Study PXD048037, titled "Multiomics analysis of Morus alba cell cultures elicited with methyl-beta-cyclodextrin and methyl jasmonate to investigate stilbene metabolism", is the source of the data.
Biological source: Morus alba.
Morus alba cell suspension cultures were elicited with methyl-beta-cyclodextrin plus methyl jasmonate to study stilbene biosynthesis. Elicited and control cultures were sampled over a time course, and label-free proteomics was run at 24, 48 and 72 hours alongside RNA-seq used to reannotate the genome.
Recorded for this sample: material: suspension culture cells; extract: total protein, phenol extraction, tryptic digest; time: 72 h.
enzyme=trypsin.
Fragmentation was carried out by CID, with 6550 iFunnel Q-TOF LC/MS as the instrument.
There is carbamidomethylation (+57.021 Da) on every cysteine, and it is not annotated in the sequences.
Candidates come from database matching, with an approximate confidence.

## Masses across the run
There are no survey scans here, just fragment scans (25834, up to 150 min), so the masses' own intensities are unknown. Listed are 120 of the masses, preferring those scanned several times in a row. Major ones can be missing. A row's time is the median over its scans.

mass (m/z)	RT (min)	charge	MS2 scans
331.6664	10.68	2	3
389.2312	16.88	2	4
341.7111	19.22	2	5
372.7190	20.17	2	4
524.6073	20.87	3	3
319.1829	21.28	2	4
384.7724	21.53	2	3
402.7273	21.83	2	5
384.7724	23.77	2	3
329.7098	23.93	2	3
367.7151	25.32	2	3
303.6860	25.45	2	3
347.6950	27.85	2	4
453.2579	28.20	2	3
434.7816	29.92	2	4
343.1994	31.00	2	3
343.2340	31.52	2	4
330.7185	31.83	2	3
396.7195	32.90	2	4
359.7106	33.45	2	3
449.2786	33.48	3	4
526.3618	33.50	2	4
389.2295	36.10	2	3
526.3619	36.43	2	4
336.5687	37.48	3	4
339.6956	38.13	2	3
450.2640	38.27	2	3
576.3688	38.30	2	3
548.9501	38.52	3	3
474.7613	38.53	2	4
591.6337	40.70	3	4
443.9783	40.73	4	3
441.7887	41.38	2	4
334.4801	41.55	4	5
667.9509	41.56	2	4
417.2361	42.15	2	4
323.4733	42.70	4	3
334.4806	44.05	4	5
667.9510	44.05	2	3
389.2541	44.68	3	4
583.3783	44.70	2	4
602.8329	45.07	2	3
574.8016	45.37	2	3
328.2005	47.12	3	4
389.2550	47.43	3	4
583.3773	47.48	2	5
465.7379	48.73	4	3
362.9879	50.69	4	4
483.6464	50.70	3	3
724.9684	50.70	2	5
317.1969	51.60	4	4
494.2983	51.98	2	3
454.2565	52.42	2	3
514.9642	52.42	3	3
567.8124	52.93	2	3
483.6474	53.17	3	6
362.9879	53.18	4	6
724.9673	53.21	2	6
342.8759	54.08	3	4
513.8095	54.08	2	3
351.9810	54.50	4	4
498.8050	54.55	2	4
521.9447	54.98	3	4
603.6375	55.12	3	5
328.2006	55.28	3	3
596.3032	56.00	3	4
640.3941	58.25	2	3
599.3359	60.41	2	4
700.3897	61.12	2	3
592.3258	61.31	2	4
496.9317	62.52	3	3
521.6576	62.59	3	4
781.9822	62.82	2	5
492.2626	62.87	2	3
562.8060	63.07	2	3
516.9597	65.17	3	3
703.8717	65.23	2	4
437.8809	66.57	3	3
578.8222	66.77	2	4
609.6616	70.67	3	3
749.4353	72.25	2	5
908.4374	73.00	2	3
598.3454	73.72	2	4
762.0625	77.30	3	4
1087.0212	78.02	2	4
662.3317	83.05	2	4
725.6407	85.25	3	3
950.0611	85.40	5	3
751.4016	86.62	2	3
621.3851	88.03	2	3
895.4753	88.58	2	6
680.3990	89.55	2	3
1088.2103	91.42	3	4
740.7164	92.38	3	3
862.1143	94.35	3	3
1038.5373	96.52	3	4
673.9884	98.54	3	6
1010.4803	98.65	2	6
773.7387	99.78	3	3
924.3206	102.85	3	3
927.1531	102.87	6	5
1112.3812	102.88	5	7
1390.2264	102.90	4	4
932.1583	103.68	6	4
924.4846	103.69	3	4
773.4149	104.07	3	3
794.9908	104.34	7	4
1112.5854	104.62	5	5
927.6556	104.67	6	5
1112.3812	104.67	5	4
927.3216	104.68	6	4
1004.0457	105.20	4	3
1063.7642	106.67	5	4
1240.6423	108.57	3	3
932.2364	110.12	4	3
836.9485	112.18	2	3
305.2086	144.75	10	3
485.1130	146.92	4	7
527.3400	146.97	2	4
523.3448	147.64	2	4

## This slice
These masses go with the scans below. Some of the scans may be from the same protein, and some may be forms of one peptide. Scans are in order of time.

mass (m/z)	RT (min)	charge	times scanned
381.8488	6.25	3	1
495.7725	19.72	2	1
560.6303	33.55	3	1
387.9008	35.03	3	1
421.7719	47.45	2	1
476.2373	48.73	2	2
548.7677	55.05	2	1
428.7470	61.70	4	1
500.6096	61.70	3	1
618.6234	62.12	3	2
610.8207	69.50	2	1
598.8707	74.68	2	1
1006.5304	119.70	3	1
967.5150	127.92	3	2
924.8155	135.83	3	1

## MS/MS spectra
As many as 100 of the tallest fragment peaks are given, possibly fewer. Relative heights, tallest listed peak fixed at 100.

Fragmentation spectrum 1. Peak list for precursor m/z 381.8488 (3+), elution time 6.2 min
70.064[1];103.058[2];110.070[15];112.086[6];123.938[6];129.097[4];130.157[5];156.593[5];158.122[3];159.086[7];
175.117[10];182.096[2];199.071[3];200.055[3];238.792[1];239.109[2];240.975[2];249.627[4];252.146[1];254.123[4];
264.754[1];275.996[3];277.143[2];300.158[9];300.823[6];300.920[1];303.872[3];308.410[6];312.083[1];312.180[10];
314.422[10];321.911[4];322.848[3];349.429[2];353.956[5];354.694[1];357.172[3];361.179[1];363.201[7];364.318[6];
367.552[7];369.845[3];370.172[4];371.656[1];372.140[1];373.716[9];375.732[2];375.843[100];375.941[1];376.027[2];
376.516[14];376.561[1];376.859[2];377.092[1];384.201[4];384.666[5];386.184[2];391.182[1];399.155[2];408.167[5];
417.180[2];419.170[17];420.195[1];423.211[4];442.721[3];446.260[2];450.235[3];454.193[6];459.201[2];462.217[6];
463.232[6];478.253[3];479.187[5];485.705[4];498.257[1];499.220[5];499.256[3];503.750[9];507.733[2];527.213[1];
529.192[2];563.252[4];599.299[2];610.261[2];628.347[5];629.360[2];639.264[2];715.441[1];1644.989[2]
Proposed sequence: unidentified

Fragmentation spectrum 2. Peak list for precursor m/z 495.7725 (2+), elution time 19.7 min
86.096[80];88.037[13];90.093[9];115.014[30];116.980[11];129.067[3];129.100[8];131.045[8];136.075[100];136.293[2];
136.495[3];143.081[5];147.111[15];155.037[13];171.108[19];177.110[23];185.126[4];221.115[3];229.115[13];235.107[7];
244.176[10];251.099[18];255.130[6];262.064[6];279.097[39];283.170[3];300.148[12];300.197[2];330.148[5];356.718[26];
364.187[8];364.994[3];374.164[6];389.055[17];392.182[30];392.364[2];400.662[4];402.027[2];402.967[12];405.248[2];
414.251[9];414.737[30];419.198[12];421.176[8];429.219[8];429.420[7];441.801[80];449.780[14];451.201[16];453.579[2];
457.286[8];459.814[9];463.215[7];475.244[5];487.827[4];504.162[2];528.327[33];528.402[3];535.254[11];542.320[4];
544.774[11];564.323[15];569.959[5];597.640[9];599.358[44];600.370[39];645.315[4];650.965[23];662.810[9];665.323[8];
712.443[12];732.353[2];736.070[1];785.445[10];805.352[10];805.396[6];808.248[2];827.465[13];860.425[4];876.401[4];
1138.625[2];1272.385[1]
Proposed sequence: YDIAAGRPK
Estimated confidence: 0.99
Protein: glutathione transferase (L484_005714, W9QWL1, Morus notabilis)
Peak identities:
- y1, 147.111
- y4, 457.286
- y5, 528.327
- y6, 599.358
- y7, 712.443
- y7++, 356.718
- y8, 827.465
- b2, 279.097
- b3, 392.182
- b4, 463.215
- y1-H2O, 129.100
- b3-H2O, 374.164
- a2, 251.099
- a3, 364.187
- imm L/I, 86.096
- imm D, 88.037
- imm Y, 136.075

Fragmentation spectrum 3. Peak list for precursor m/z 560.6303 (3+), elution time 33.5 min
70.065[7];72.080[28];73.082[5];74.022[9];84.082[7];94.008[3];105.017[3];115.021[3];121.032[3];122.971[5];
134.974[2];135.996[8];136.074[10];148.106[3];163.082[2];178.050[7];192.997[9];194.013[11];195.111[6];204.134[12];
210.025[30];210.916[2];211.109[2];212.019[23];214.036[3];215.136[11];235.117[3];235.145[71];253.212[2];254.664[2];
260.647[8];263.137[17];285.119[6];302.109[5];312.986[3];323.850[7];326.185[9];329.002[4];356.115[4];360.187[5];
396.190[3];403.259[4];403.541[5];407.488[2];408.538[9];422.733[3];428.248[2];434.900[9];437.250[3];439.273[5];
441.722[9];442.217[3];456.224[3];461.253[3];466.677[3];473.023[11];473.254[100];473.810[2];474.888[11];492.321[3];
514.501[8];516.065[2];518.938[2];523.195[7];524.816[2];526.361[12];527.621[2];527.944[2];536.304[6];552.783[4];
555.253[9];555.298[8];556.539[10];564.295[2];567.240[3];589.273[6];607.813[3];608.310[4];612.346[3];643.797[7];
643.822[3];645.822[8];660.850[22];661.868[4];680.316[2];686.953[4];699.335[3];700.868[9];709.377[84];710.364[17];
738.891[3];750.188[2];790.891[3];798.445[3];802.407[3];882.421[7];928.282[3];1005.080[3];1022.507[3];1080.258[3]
Proposed sequence: VYPPNKVPSLEHDGK
Estimated confidence: 0.90
Protein: glutathione transferase (L484_005714, W9QWL1, Morus notabilis)
Peak identities:
- y2, 204.134
- y4, 456.224
- y8, 882.421
- y8++, 441.722
- y10++, 555.298
- y12++, 660.850
- y13++, 709.377
- y13+++, 473.254
- b2, 263.137
- b3, 360.187
- b7, 798.445
- b13++, 738.891
- y13-NH3++, 700.868
- a2, 235.145
- internal PPNK, 437.250
- imm P, 70.065
- imm V, 72.080
- imm K-NH3, 84.082
- imm Y, 136.074
- imm V isotope, 73.082

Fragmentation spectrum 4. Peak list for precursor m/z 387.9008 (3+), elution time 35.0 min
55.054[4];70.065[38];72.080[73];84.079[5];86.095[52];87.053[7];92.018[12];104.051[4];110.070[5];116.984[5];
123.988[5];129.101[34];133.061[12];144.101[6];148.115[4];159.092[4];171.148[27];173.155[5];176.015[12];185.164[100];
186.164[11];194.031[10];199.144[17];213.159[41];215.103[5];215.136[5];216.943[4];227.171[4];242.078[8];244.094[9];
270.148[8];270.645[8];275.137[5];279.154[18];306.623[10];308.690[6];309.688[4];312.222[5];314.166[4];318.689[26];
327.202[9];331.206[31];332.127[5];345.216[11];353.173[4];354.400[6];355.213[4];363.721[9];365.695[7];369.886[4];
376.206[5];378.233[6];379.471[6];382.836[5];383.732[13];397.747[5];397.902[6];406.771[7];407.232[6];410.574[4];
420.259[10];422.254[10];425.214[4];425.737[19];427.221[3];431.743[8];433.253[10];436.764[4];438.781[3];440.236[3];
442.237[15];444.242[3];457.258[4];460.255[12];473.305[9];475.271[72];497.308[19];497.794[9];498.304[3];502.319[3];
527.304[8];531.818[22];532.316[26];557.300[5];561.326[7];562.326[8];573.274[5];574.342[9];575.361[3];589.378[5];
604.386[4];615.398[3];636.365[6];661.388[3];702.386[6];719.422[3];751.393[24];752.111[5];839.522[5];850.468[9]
Proposed sequence: VIVVDYKPTK
Estimated confidence: 0.99
Protein: Stress-response A/B barrel domain-containing protein (L484_026152, W9RGC5, Morus notabilis)
Peak identities:
- y3, 345.216
- y4, 473.305
- y5, 636.365
- y5++, 318.689
- y6, 751.393
- y6++, 376.206
- y7, 850.468
- y7++, 425.737
- y8++, 475.271
- y9++, 531.818
- b2, 213.159
- y1-H2O, 129.101
- y3-H2O, 327.202
- y5-H2O++, 309.688
- a2, 185.164
- internal VV-CO, 171.148
- internal VV, 199.144
- internal VD, 215.103
- imm P, 70.065
- imm V, 72.080
- imm K-NH3, 84.079
- imm L/I, 86.095
- y9++ isotope, 532.316
Likely interfering peptide: KLPIHHIPGPEGVR, 4+, precursor 388.23. Ions: y3 331.206, y5 557.300, b5 589.378, b7 839.522

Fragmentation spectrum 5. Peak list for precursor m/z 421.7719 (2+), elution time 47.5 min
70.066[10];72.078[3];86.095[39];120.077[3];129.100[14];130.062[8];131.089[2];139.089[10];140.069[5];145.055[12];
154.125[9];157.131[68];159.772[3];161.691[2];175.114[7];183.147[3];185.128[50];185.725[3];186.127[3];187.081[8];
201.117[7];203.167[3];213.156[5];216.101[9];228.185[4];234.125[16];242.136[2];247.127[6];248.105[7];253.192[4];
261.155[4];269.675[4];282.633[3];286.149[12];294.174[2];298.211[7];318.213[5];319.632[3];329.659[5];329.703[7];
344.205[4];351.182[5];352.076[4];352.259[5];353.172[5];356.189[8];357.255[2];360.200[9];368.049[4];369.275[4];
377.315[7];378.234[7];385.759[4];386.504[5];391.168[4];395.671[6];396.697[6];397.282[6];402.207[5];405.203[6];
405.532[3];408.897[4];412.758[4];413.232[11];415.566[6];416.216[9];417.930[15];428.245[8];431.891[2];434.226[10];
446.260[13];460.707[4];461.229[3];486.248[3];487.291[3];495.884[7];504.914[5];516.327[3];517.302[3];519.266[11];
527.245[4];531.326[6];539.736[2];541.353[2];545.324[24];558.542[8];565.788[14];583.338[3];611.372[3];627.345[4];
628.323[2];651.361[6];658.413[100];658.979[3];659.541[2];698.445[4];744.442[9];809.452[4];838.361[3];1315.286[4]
Proposed sequence: AILVEGLK
Estimated confidence: 0.90
Protein: Methionine aminotransferase (L484_020169, W9QYB1, Morus notabilis)
Peak identities:
- y4, 446.260
- y5, 545.324
- y6, 658.413
- b2, 185.128
- b3, 298.211
- b4, 397.282
- b6, 583.338
- y4-H2O, 428.245
- a2, 157.131
- parent-H2O++, 412.758
- imm V, 72.078
- imm L/I, 86.095

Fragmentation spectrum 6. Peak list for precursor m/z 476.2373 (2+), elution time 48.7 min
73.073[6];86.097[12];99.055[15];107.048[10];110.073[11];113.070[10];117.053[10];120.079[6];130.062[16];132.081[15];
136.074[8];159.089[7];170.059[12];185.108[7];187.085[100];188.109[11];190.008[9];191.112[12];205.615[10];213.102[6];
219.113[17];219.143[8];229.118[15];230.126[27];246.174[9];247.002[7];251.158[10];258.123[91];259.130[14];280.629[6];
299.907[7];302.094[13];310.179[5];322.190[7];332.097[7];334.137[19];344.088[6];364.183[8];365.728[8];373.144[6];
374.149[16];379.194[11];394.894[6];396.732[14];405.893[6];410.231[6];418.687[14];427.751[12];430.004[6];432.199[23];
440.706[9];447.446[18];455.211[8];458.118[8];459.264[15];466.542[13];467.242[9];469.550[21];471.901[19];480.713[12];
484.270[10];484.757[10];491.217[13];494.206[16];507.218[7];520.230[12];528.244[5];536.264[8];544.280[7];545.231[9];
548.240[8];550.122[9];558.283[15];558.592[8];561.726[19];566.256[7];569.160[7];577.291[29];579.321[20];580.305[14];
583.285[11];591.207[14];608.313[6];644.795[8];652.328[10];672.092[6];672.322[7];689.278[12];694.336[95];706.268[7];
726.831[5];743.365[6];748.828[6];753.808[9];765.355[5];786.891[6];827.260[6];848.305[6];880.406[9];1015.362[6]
Proposed sequence: AWDADFVK
Estimated confidence: 0.50
Lower-ranked matches: none of these (confidence 0.50)
Protein: SKP1-like protein (L484_016022, W9QZI9, Morus notabilis), if the peptide is right
Peak identities:
- y2, 246.174
- y5, 579.321
- y6, 694.336
- y7, 880.406
- y7++, 440.706
- b2, 258.123
- b3, 373.144
- b6, 706.268
- y7-NH3++, 432.199
- a2, 230.126
- internal DAD, 302.094
- internal ADF, 334.137
- imm F, 120.079
- imm W, 159.089

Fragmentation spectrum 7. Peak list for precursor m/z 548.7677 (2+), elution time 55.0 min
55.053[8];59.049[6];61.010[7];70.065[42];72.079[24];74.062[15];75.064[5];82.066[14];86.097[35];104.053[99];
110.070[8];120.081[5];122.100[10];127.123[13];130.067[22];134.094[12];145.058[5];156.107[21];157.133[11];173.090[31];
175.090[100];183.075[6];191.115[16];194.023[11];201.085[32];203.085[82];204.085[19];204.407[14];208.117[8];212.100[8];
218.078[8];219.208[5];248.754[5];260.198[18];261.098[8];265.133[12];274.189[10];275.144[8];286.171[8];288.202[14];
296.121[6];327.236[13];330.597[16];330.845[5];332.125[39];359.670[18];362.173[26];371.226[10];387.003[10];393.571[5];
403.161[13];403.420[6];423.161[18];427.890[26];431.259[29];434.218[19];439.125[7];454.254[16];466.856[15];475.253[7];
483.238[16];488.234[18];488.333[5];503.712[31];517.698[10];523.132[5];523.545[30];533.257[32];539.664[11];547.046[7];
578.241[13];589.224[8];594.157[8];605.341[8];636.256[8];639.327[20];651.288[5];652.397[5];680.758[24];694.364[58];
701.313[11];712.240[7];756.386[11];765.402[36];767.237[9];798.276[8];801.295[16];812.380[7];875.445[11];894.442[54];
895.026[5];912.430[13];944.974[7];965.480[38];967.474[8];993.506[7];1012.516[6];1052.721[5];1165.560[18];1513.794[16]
Proposed sequence: MAEAFCVLR
Estimated confidence: 0.98
Protein: Uncharacterized protein (L484_008392, W9SGS5, Morus notabilis)
Peak identities:
- y2, 288.202
- y5, 694.364
- y6, 765.402
- y7, 894.442
- y8, 965.480
- b2, 203.085
- b3, 332.125
- b4, 403.161
- a2, 175.090
- imm V, 72.079
- imm L/I, 86.097
- imm M, 104.053
- imm F, 120.081

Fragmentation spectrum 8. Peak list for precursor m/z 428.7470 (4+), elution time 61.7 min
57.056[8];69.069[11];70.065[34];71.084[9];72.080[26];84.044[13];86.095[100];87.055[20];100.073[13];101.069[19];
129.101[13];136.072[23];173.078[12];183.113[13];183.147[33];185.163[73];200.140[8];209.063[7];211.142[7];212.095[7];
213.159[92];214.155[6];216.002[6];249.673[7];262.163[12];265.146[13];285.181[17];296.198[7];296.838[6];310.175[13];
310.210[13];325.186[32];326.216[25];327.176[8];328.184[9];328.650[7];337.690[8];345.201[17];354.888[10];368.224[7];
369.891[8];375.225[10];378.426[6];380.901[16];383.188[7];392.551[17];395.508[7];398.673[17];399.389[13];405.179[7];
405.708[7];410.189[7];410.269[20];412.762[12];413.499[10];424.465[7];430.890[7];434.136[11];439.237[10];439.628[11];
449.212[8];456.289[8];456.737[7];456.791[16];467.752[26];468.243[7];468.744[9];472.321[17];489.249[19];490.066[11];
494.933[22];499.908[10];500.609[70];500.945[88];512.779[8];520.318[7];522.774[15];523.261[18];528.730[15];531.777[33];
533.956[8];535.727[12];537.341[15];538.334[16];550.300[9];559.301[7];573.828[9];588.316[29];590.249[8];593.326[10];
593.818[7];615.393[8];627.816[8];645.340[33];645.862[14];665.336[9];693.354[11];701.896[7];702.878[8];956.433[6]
Proposed sequence: LVPINLQNRPAWYK
Estimated confidence: 0.99
Protein: glutathione transferase (L484_005714, W9QWL1, Morus notabilis)
Peak identities:
- y2, 310.175
- y7++, 467.752
- y8++, 531.777
- y9++, 588.316
- y9+++, 392.551
- y10++, 645.340
- y12+++, 500.609
- b2, 213.159
- b3, 310.210
- b5, 537.341
- b12++, 701.896
- y1-H2O, 129.101
- y8-NH3++, 523.261
- b5-NH3, 520.318
- a2, 185.163
- internal PIN, 325.186
- internal NRPA, 439.237
- imm P, 70.065
- imm V, 72.080
- imm Q-NH3, 84.044
- imm L/I, 86.095
- imm N, 87.055
- y12+++ isotope, 500.945

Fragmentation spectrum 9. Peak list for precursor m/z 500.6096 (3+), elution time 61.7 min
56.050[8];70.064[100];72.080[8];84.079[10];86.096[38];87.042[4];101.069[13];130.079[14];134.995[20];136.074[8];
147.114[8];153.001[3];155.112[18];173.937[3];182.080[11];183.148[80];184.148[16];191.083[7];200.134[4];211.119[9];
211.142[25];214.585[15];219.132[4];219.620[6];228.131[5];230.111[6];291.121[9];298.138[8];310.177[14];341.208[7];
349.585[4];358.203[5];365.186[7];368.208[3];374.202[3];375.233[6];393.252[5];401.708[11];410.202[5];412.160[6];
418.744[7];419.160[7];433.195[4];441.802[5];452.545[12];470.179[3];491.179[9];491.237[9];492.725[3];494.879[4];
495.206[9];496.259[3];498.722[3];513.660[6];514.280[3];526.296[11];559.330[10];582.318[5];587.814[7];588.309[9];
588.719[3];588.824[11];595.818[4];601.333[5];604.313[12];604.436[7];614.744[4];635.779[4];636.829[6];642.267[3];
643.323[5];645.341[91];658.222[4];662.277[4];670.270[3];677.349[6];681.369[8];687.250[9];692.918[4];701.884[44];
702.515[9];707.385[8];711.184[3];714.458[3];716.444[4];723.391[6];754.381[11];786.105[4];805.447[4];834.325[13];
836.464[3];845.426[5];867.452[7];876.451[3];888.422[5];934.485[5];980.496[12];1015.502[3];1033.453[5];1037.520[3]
Compared with scan 8, the neutral mass is about 212.15 Da lighter. Recurring here: scan 8's y2, y9++ and y10++. Moved by the same mass, divided by the ion's charge: that scan's b12++ to 595.818 (b10++ here).
Proposed sequence: PINLQNRPAWYK
Estimated confidence: 0.98
Protein: glutathione transferase (L484_005714, W9QWL1, Morus notabilis)
Peak identities:
- y1, 147.114
- y2, 310.177
- y3, 496.259
- y7, 934.485
- y9++, 588.309
- y10++, 645.341
- y11++, 701.884
- b2, 211.142
- b7, 836.464
- b7++, 418.744
- b10++, 595.818
- b11++, 677.349
- y10-NH3++, 636.829
- a2, 183.148
- imm P, 70.064
- imm L/I, 86.096
- imm Y, 136.074

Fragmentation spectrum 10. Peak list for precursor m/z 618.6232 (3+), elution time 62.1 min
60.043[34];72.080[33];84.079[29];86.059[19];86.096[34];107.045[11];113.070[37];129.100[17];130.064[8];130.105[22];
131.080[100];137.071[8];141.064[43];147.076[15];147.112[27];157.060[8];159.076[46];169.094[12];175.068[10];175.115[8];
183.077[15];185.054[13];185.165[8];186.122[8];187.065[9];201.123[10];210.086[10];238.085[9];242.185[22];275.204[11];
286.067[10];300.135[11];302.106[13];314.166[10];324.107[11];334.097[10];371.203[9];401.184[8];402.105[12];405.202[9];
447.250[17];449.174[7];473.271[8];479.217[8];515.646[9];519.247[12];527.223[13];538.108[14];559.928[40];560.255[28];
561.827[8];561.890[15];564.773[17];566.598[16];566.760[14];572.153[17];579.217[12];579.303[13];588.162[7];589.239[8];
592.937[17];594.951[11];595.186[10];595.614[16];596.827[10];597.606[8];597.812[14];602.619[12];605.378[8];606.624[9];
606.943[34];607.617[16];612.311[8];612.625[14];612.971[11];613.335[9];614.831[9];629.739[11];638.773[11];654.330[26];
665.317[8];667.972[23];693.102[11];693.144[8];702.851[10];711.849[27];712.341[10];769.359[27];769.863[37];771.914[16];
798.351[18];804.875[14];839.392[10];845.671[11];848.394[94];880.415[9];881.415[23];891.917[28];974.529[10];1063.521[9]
Proposed sequence: ASSADDDLKAWDADFVK
Estimated confidence: 0.99
Protein: SKP1-like protein (L484_016022, W9QZI9, Morus notabilis)
Peak identities:
- y1, 147.112
- y5, 579.303
- y7, 880.415
- y10++, 596.827
- y11++, 654.330
- y12++, 711.849
- y13++, 769.359
- y14++, 804.875
- y15++, 848.394
- y16++, 891.917
- b2, 159.076
- y12-H2O++, 702.851
- y15-H2O++, 839.392
- b2-H2O, 141.064
- b10-NH3++, 479.217
- a2, 131.080
- parent-H2O+++, 612.625
- imm S, 60.043
- imm V, 72.080
- imm L/I, 86.096
- y13++ isotope, 769.863

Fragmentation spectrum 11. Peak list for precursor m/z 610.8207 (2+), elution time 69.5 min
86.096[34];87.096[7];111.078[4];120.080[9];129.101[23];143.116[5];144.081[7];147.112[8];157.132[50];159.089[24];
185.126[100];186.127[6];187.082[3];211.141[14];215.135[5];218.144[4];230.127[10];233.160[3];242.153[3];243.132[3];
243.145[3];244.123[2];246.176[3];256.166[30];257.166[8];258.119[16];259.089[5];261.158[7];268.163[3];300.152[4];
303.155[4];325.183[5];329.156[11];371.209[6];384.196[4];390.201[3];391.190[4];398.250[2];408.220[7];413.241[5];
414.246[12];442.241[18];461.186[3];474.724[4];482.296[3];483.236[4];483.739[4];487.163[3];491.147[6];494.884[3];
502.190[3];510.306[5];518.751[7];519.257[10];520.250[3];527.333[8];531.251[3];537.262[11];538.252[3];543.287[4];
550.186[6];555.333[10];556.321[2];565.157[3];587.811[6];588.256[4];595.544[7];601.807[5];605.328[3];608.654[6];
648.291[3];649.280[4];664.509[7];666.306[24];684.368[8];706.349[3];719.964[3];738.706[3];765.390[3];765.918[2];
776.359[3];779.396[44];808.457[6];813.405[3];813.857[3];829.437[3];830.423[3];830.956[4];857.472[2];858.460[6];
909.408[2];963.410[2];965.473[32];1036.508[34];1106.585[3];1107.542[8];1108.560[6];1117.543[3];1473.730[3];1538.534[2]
Proposed sequence: LAAWLEEFNK
Estimated confidence: 0.99
Protein: glutathione transferase (L484_005714, W9QWL1, Morus notabilis)
Peak identities:
- y1, 147.112
- y2, 261.158
- y3, 408.220
- y4, 537.262
- y5, 666.306
- y6, 779.396
- y6++, 390.201
- y7, 965.473
- y7++, 483.236
- y8, 1036.508
- y8++, 518.751
- y9, 1107.542
- b2, 185.126
- b3, 256.166
- b4, 442.241
- b5, 555.333
- b6, 684.368
- b7, 813.405
- y1-H2O, 129.101
- y2-H2O, 243.145
- y3-NH3, 391.190
- y4-H2O, 519.257
- y4-NH3, 520.250
- y5-H2O, 648.291
- y5-NH3, 649.280
- y7-NH3++, 474.724
- a2, 157.132
- a4, 414.246
- a5, 527.333
- parent-H2O++, 601.807
- internal LE, 243.132
- internal EE, 259.089
- internal AWL, 371.209
- imm L/I, 86.096
- imm F, 120.080
- imm W, 159.089
- y7++ isotope, 483.739

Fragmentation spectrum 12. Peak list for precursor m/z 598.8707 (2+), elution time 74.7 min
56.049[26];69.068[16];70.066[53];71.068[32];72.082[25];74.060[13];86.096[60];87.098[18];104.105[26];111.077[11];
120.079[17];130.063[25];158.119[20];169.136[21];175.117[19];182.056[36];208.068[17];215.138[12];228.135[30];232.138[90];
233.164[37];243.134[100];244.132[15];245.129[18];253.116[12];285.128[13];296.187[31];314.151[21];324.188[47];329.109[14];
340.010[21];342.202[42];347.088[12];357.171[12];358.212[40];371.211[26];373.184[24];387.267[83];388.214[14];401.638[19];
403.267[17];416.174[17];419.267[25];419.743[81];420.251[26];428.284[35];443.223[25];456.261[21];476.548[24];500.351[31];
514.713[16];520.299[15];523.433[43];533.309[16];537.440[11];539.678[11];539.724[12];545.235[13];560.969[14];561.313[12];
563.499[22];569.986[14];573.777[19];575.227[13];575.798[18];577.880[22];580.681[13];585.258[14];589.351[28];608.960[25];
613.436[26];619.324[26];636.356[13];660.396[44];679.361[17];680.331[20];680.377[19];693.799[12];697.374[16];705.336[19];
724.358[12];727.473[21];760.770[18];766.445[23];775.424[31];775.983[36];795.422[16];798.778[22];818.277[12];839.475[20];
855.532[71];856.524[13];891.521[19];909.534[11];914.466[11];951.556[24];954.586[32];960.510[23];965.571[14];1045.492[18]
Proposed sequence: ELVQNLLVLR
Estimated confidence: 0.99
Protein: Glucose-6-phosphate 1-dehydrogenase (L484_017660, W9S8G8, Morus notabilis)
Peak identities:
- y1, 175.117
- y3, 387.267
- y4, 500.351
- y5, 613.436
- y6, 727.473
- y7, 855.532
- b2, 243.134
- b3, 342.202
- b6, 697.374
- b8, 909.534
- b3-H2O, 324.188
- b6-H2O, 679.361
- b8-H2O, 891.521
- a2, 215.138
- imm V, 72.082
- imm L/I, 86.096

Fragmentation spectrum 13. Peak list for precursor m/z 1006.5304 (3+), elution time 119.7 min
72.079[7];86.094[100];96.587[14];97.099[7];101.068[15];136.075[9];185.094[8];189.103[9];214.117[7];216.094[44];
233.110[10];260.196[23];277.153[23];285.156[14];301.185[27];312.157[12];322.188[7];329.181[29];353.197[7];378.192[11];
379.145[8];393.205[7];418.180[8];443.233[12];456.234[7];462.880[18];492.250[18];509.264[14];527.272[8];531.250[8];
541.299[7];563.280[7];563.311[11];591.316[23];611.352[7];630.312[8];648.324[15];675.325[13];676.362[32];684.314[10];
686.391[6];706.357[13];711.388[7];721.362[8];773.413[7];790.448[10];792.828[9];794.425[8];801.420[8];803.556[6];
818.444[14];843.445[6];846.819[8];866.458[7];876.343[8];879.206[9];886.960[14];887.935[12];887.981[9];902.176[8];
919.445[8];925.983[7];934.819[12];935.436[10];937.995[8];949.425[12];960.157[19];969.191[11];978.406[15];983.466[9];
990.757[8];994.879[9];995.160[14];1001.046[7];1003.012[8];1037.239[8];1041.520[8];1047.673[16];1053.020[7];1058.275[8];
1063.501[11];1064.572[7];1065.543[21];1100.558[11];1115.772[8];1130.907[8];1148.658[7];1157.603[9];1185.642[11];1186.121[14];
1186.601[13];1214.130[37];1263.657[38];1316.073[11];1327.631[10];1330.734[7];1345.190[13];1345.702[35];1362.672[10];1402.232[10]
Proposed sequence: NTLYVGGLAEEVNESILHAAFIPFGDIK
Estimated confidence: 0.90
Protein: Peptidyl-prolyl cis-trans isomerase E (L484_026449, W9RAJ7, Morus notabilis)
Peak identities:
- y2, 260.196
- y6, 676.362
- y20++, 1100.558
- y22++, 1185.642
- y23++, 1214.130
- y24++, 1263.657
- y25++, 1345.190
- y26+++, 934.819
- b2, 216.094
- b3, 329.181
- b4, 492.250
- b5, 591.316
- b6, 648.324
- b8, 818.444
- b20++, 1041.520
- b3-NH3, 312.157
- b8-NH3, 801.420
- a3, 301.185
- a8, 790.448
- internal VGG, 214.117
- internal LHA, 322.188
- imm V, 72.079
- imm L/I, 86.094
- imm Y, 136.075
- y25++ isotope, 1345.702

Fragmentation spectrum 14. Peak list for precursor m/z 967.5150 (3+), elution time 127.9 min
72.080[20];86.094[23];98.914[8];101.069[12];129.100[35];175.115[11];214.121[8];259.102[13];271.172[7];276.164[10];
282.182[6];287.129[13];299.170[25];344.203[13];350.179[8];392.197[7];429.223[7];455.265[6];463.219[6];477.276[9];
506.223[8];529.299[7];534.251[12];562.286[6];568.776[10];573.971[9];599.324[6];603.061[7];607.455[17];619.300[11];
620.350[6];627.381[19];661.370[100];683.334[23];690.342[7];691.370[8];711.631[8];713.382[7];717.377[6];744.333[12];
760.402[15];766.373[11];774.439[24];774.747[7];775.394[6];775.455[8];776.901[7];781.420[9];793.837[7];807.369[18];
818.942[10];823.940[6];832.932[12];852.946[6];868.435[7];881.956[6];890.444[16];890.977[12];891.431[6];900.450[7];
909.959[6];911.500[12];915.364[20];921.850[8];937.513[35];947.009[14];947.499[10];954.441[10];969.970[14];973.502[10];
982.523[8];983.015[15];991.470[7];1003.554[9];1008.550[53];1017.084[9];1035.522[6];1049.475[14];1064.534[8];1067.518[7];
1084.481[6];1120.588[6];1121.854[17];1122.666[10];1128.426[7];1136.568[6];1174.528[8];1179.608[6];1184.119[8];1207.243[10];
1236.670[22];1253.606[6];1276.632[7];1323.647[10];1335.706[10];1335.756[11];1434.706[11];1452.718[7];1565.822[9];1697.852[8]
Proposed sequence: KFDDGPFFLGQLSLVDIAYIPFIER
Estimated confidence: 0.99
Protein: glutathione transferase (L484_005714, W9QWL1, Morus notabilis)
Peak identities:
- y1, 175.115
- y5, 661.370
- y6, 774.439
- y7, 937.513
- y8, 1008.550
- y10, 1236.670
- y11, 1335.706
- b4, 506.223
- b7, 807.369
- b8, 954.441
- b9, 1067.518
- b12++, 683.334
- b13, 1452.718
- b14, 1565.822
- b15++, 832.932
- b16++, 890.444
- b17++, 947.009
- b18++, 982.523
- b20++, 1120.588
- y2-NH3, 287.129
- b13-H2O, 1434.706
- b15-H2O++, 823.940
- b18-H2O++, 973.502
- internal LGQ, 299.170
- internal PFF, 392.197
- internal DIAY, 463.219
- imm V, 72.080
- imm L/I, 86.094

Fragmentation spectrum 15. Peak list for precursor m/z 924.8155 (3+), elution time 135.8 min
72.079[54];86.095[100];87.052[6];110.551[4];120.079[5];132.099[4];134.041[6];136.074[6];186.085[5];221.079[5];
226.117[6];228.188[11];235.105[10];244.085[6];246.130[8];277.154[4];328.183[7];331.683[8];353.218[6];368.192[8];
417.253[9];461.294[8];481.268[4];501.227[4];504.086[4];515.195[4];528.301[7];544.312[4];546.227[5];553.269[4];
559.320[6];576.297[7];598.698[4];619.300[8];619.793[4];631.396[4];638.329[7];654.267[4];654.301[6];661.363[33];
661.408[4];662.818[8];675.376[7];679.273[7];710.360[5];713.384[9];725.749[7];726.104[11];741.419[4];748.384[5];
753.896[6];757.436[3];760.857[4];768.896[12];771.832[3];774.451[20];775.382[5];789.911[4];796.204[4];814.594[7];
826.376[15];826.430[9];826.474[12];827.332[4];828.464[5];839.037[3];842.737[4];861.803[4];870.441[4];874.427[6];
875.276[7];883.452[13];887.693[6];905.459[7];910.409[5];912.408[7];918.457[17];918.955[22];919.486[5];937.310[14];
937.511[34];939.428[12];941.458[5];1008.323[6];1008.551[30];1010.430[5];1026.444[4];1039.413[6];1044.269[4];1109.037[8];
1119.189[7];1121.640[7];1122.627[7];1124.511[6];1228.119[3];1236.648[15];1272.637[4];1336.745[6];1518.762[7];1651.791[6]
Compared with scan 14, the neutral mass is about 128.10 Da lighter. Shared peaks include scan 14's y5, y6, y7, y8 and y10. Moved by the same mass: scan 14's b7 to 679.273 (b6 here), b9 to 939.428 (b8 here).
Proposed sequence: FDDGPFFLGQLSLVDIAYIPFIER
Estimated confidence: 0.90
Protein: glutathione transferase (L484_005714, W9QWL1, Morus notabilis)
Peak identities:
- y3, 417.253
- y5, 661.363
- y6, 774.451
- y7, 937.511
- y8, 1008.551
- y9, 1121.640
- y10, 1236.648
- b6, 679.273
- b8, 939.428
- b10, 1124.511
- b15, 1651.791
- y6-NH3, 757.436
- y7-H2O, 919.486
- b14-H2O, 1518.762
- a2, 235.105
- internal YI, 277.154
- imm V, 72.079
- imm L/I, 86.095
- imm F, 120.079
- imm Y, 136.074

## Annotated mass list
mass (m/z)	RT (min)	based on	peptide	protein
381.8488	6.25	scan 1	unlabelled	-
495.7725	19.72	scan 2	YDIAAGRPK	glutathione transferase (W9QWL1)
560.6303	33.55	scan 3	VYPPNKVPSLEHDGK	glutathione transferase (W9QWL1)
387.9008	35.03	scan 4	VIVVDYKPTK	Stress-response A/B barrel domain-containing protein (W9RGC5)
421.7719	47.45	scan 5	AILVEGLK	Methionine aminotransferase (W9QYB1)
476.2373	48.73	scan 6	AWDADFVK (uncertain)	SKP1-like protein (W9QZI9), if the peptide is right
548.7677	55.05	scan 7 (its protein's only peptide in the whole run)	MAEAFCVLR	Uncharacterized protein (W9SGS5) (rests on one peptide)
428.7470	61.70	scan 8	LVPINLQNRPAWYK	glutathione transferase (W9QWL1)
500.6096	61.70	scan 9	PINLQNRPAWYK	glutathione transferase (W9QWL1)
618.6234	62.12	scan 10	ASSADDDLKAWDADFVK	SKP1-like protein (W9QZI9)
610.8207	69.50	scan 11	LAAWLEEFNK	glutathione transferase (W9QWL1)
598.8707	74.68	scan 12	ELVQNLLVLR	Glucose-6-phosphate 1-dehydrogenase (W9S8G8)
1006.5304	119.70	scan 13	NTLYVGGLAEEVNESILHAAFIPFGDIK	Peptidyl-prolyl cis-trans isomerase E (W9RAJ7)
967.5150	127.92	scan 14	KFDDGPFFLGQLSLVDIAYIPFIER	glutathione transferase (W9QWL1)
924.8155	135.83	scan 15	FDDGPFFLGQLSLVDIAYIPFIER	glutathione transferase (W9QWL1)

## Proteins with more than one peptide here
- Scans 2, 3, 8, 9, 11, 14 and 15: 7 peptides of glutathione transferase (L484_005714, W9QWL1, Morus notabilis). These scans cover residues 58-71, 74-88, 170-194 and 205-223 of its 418 residues.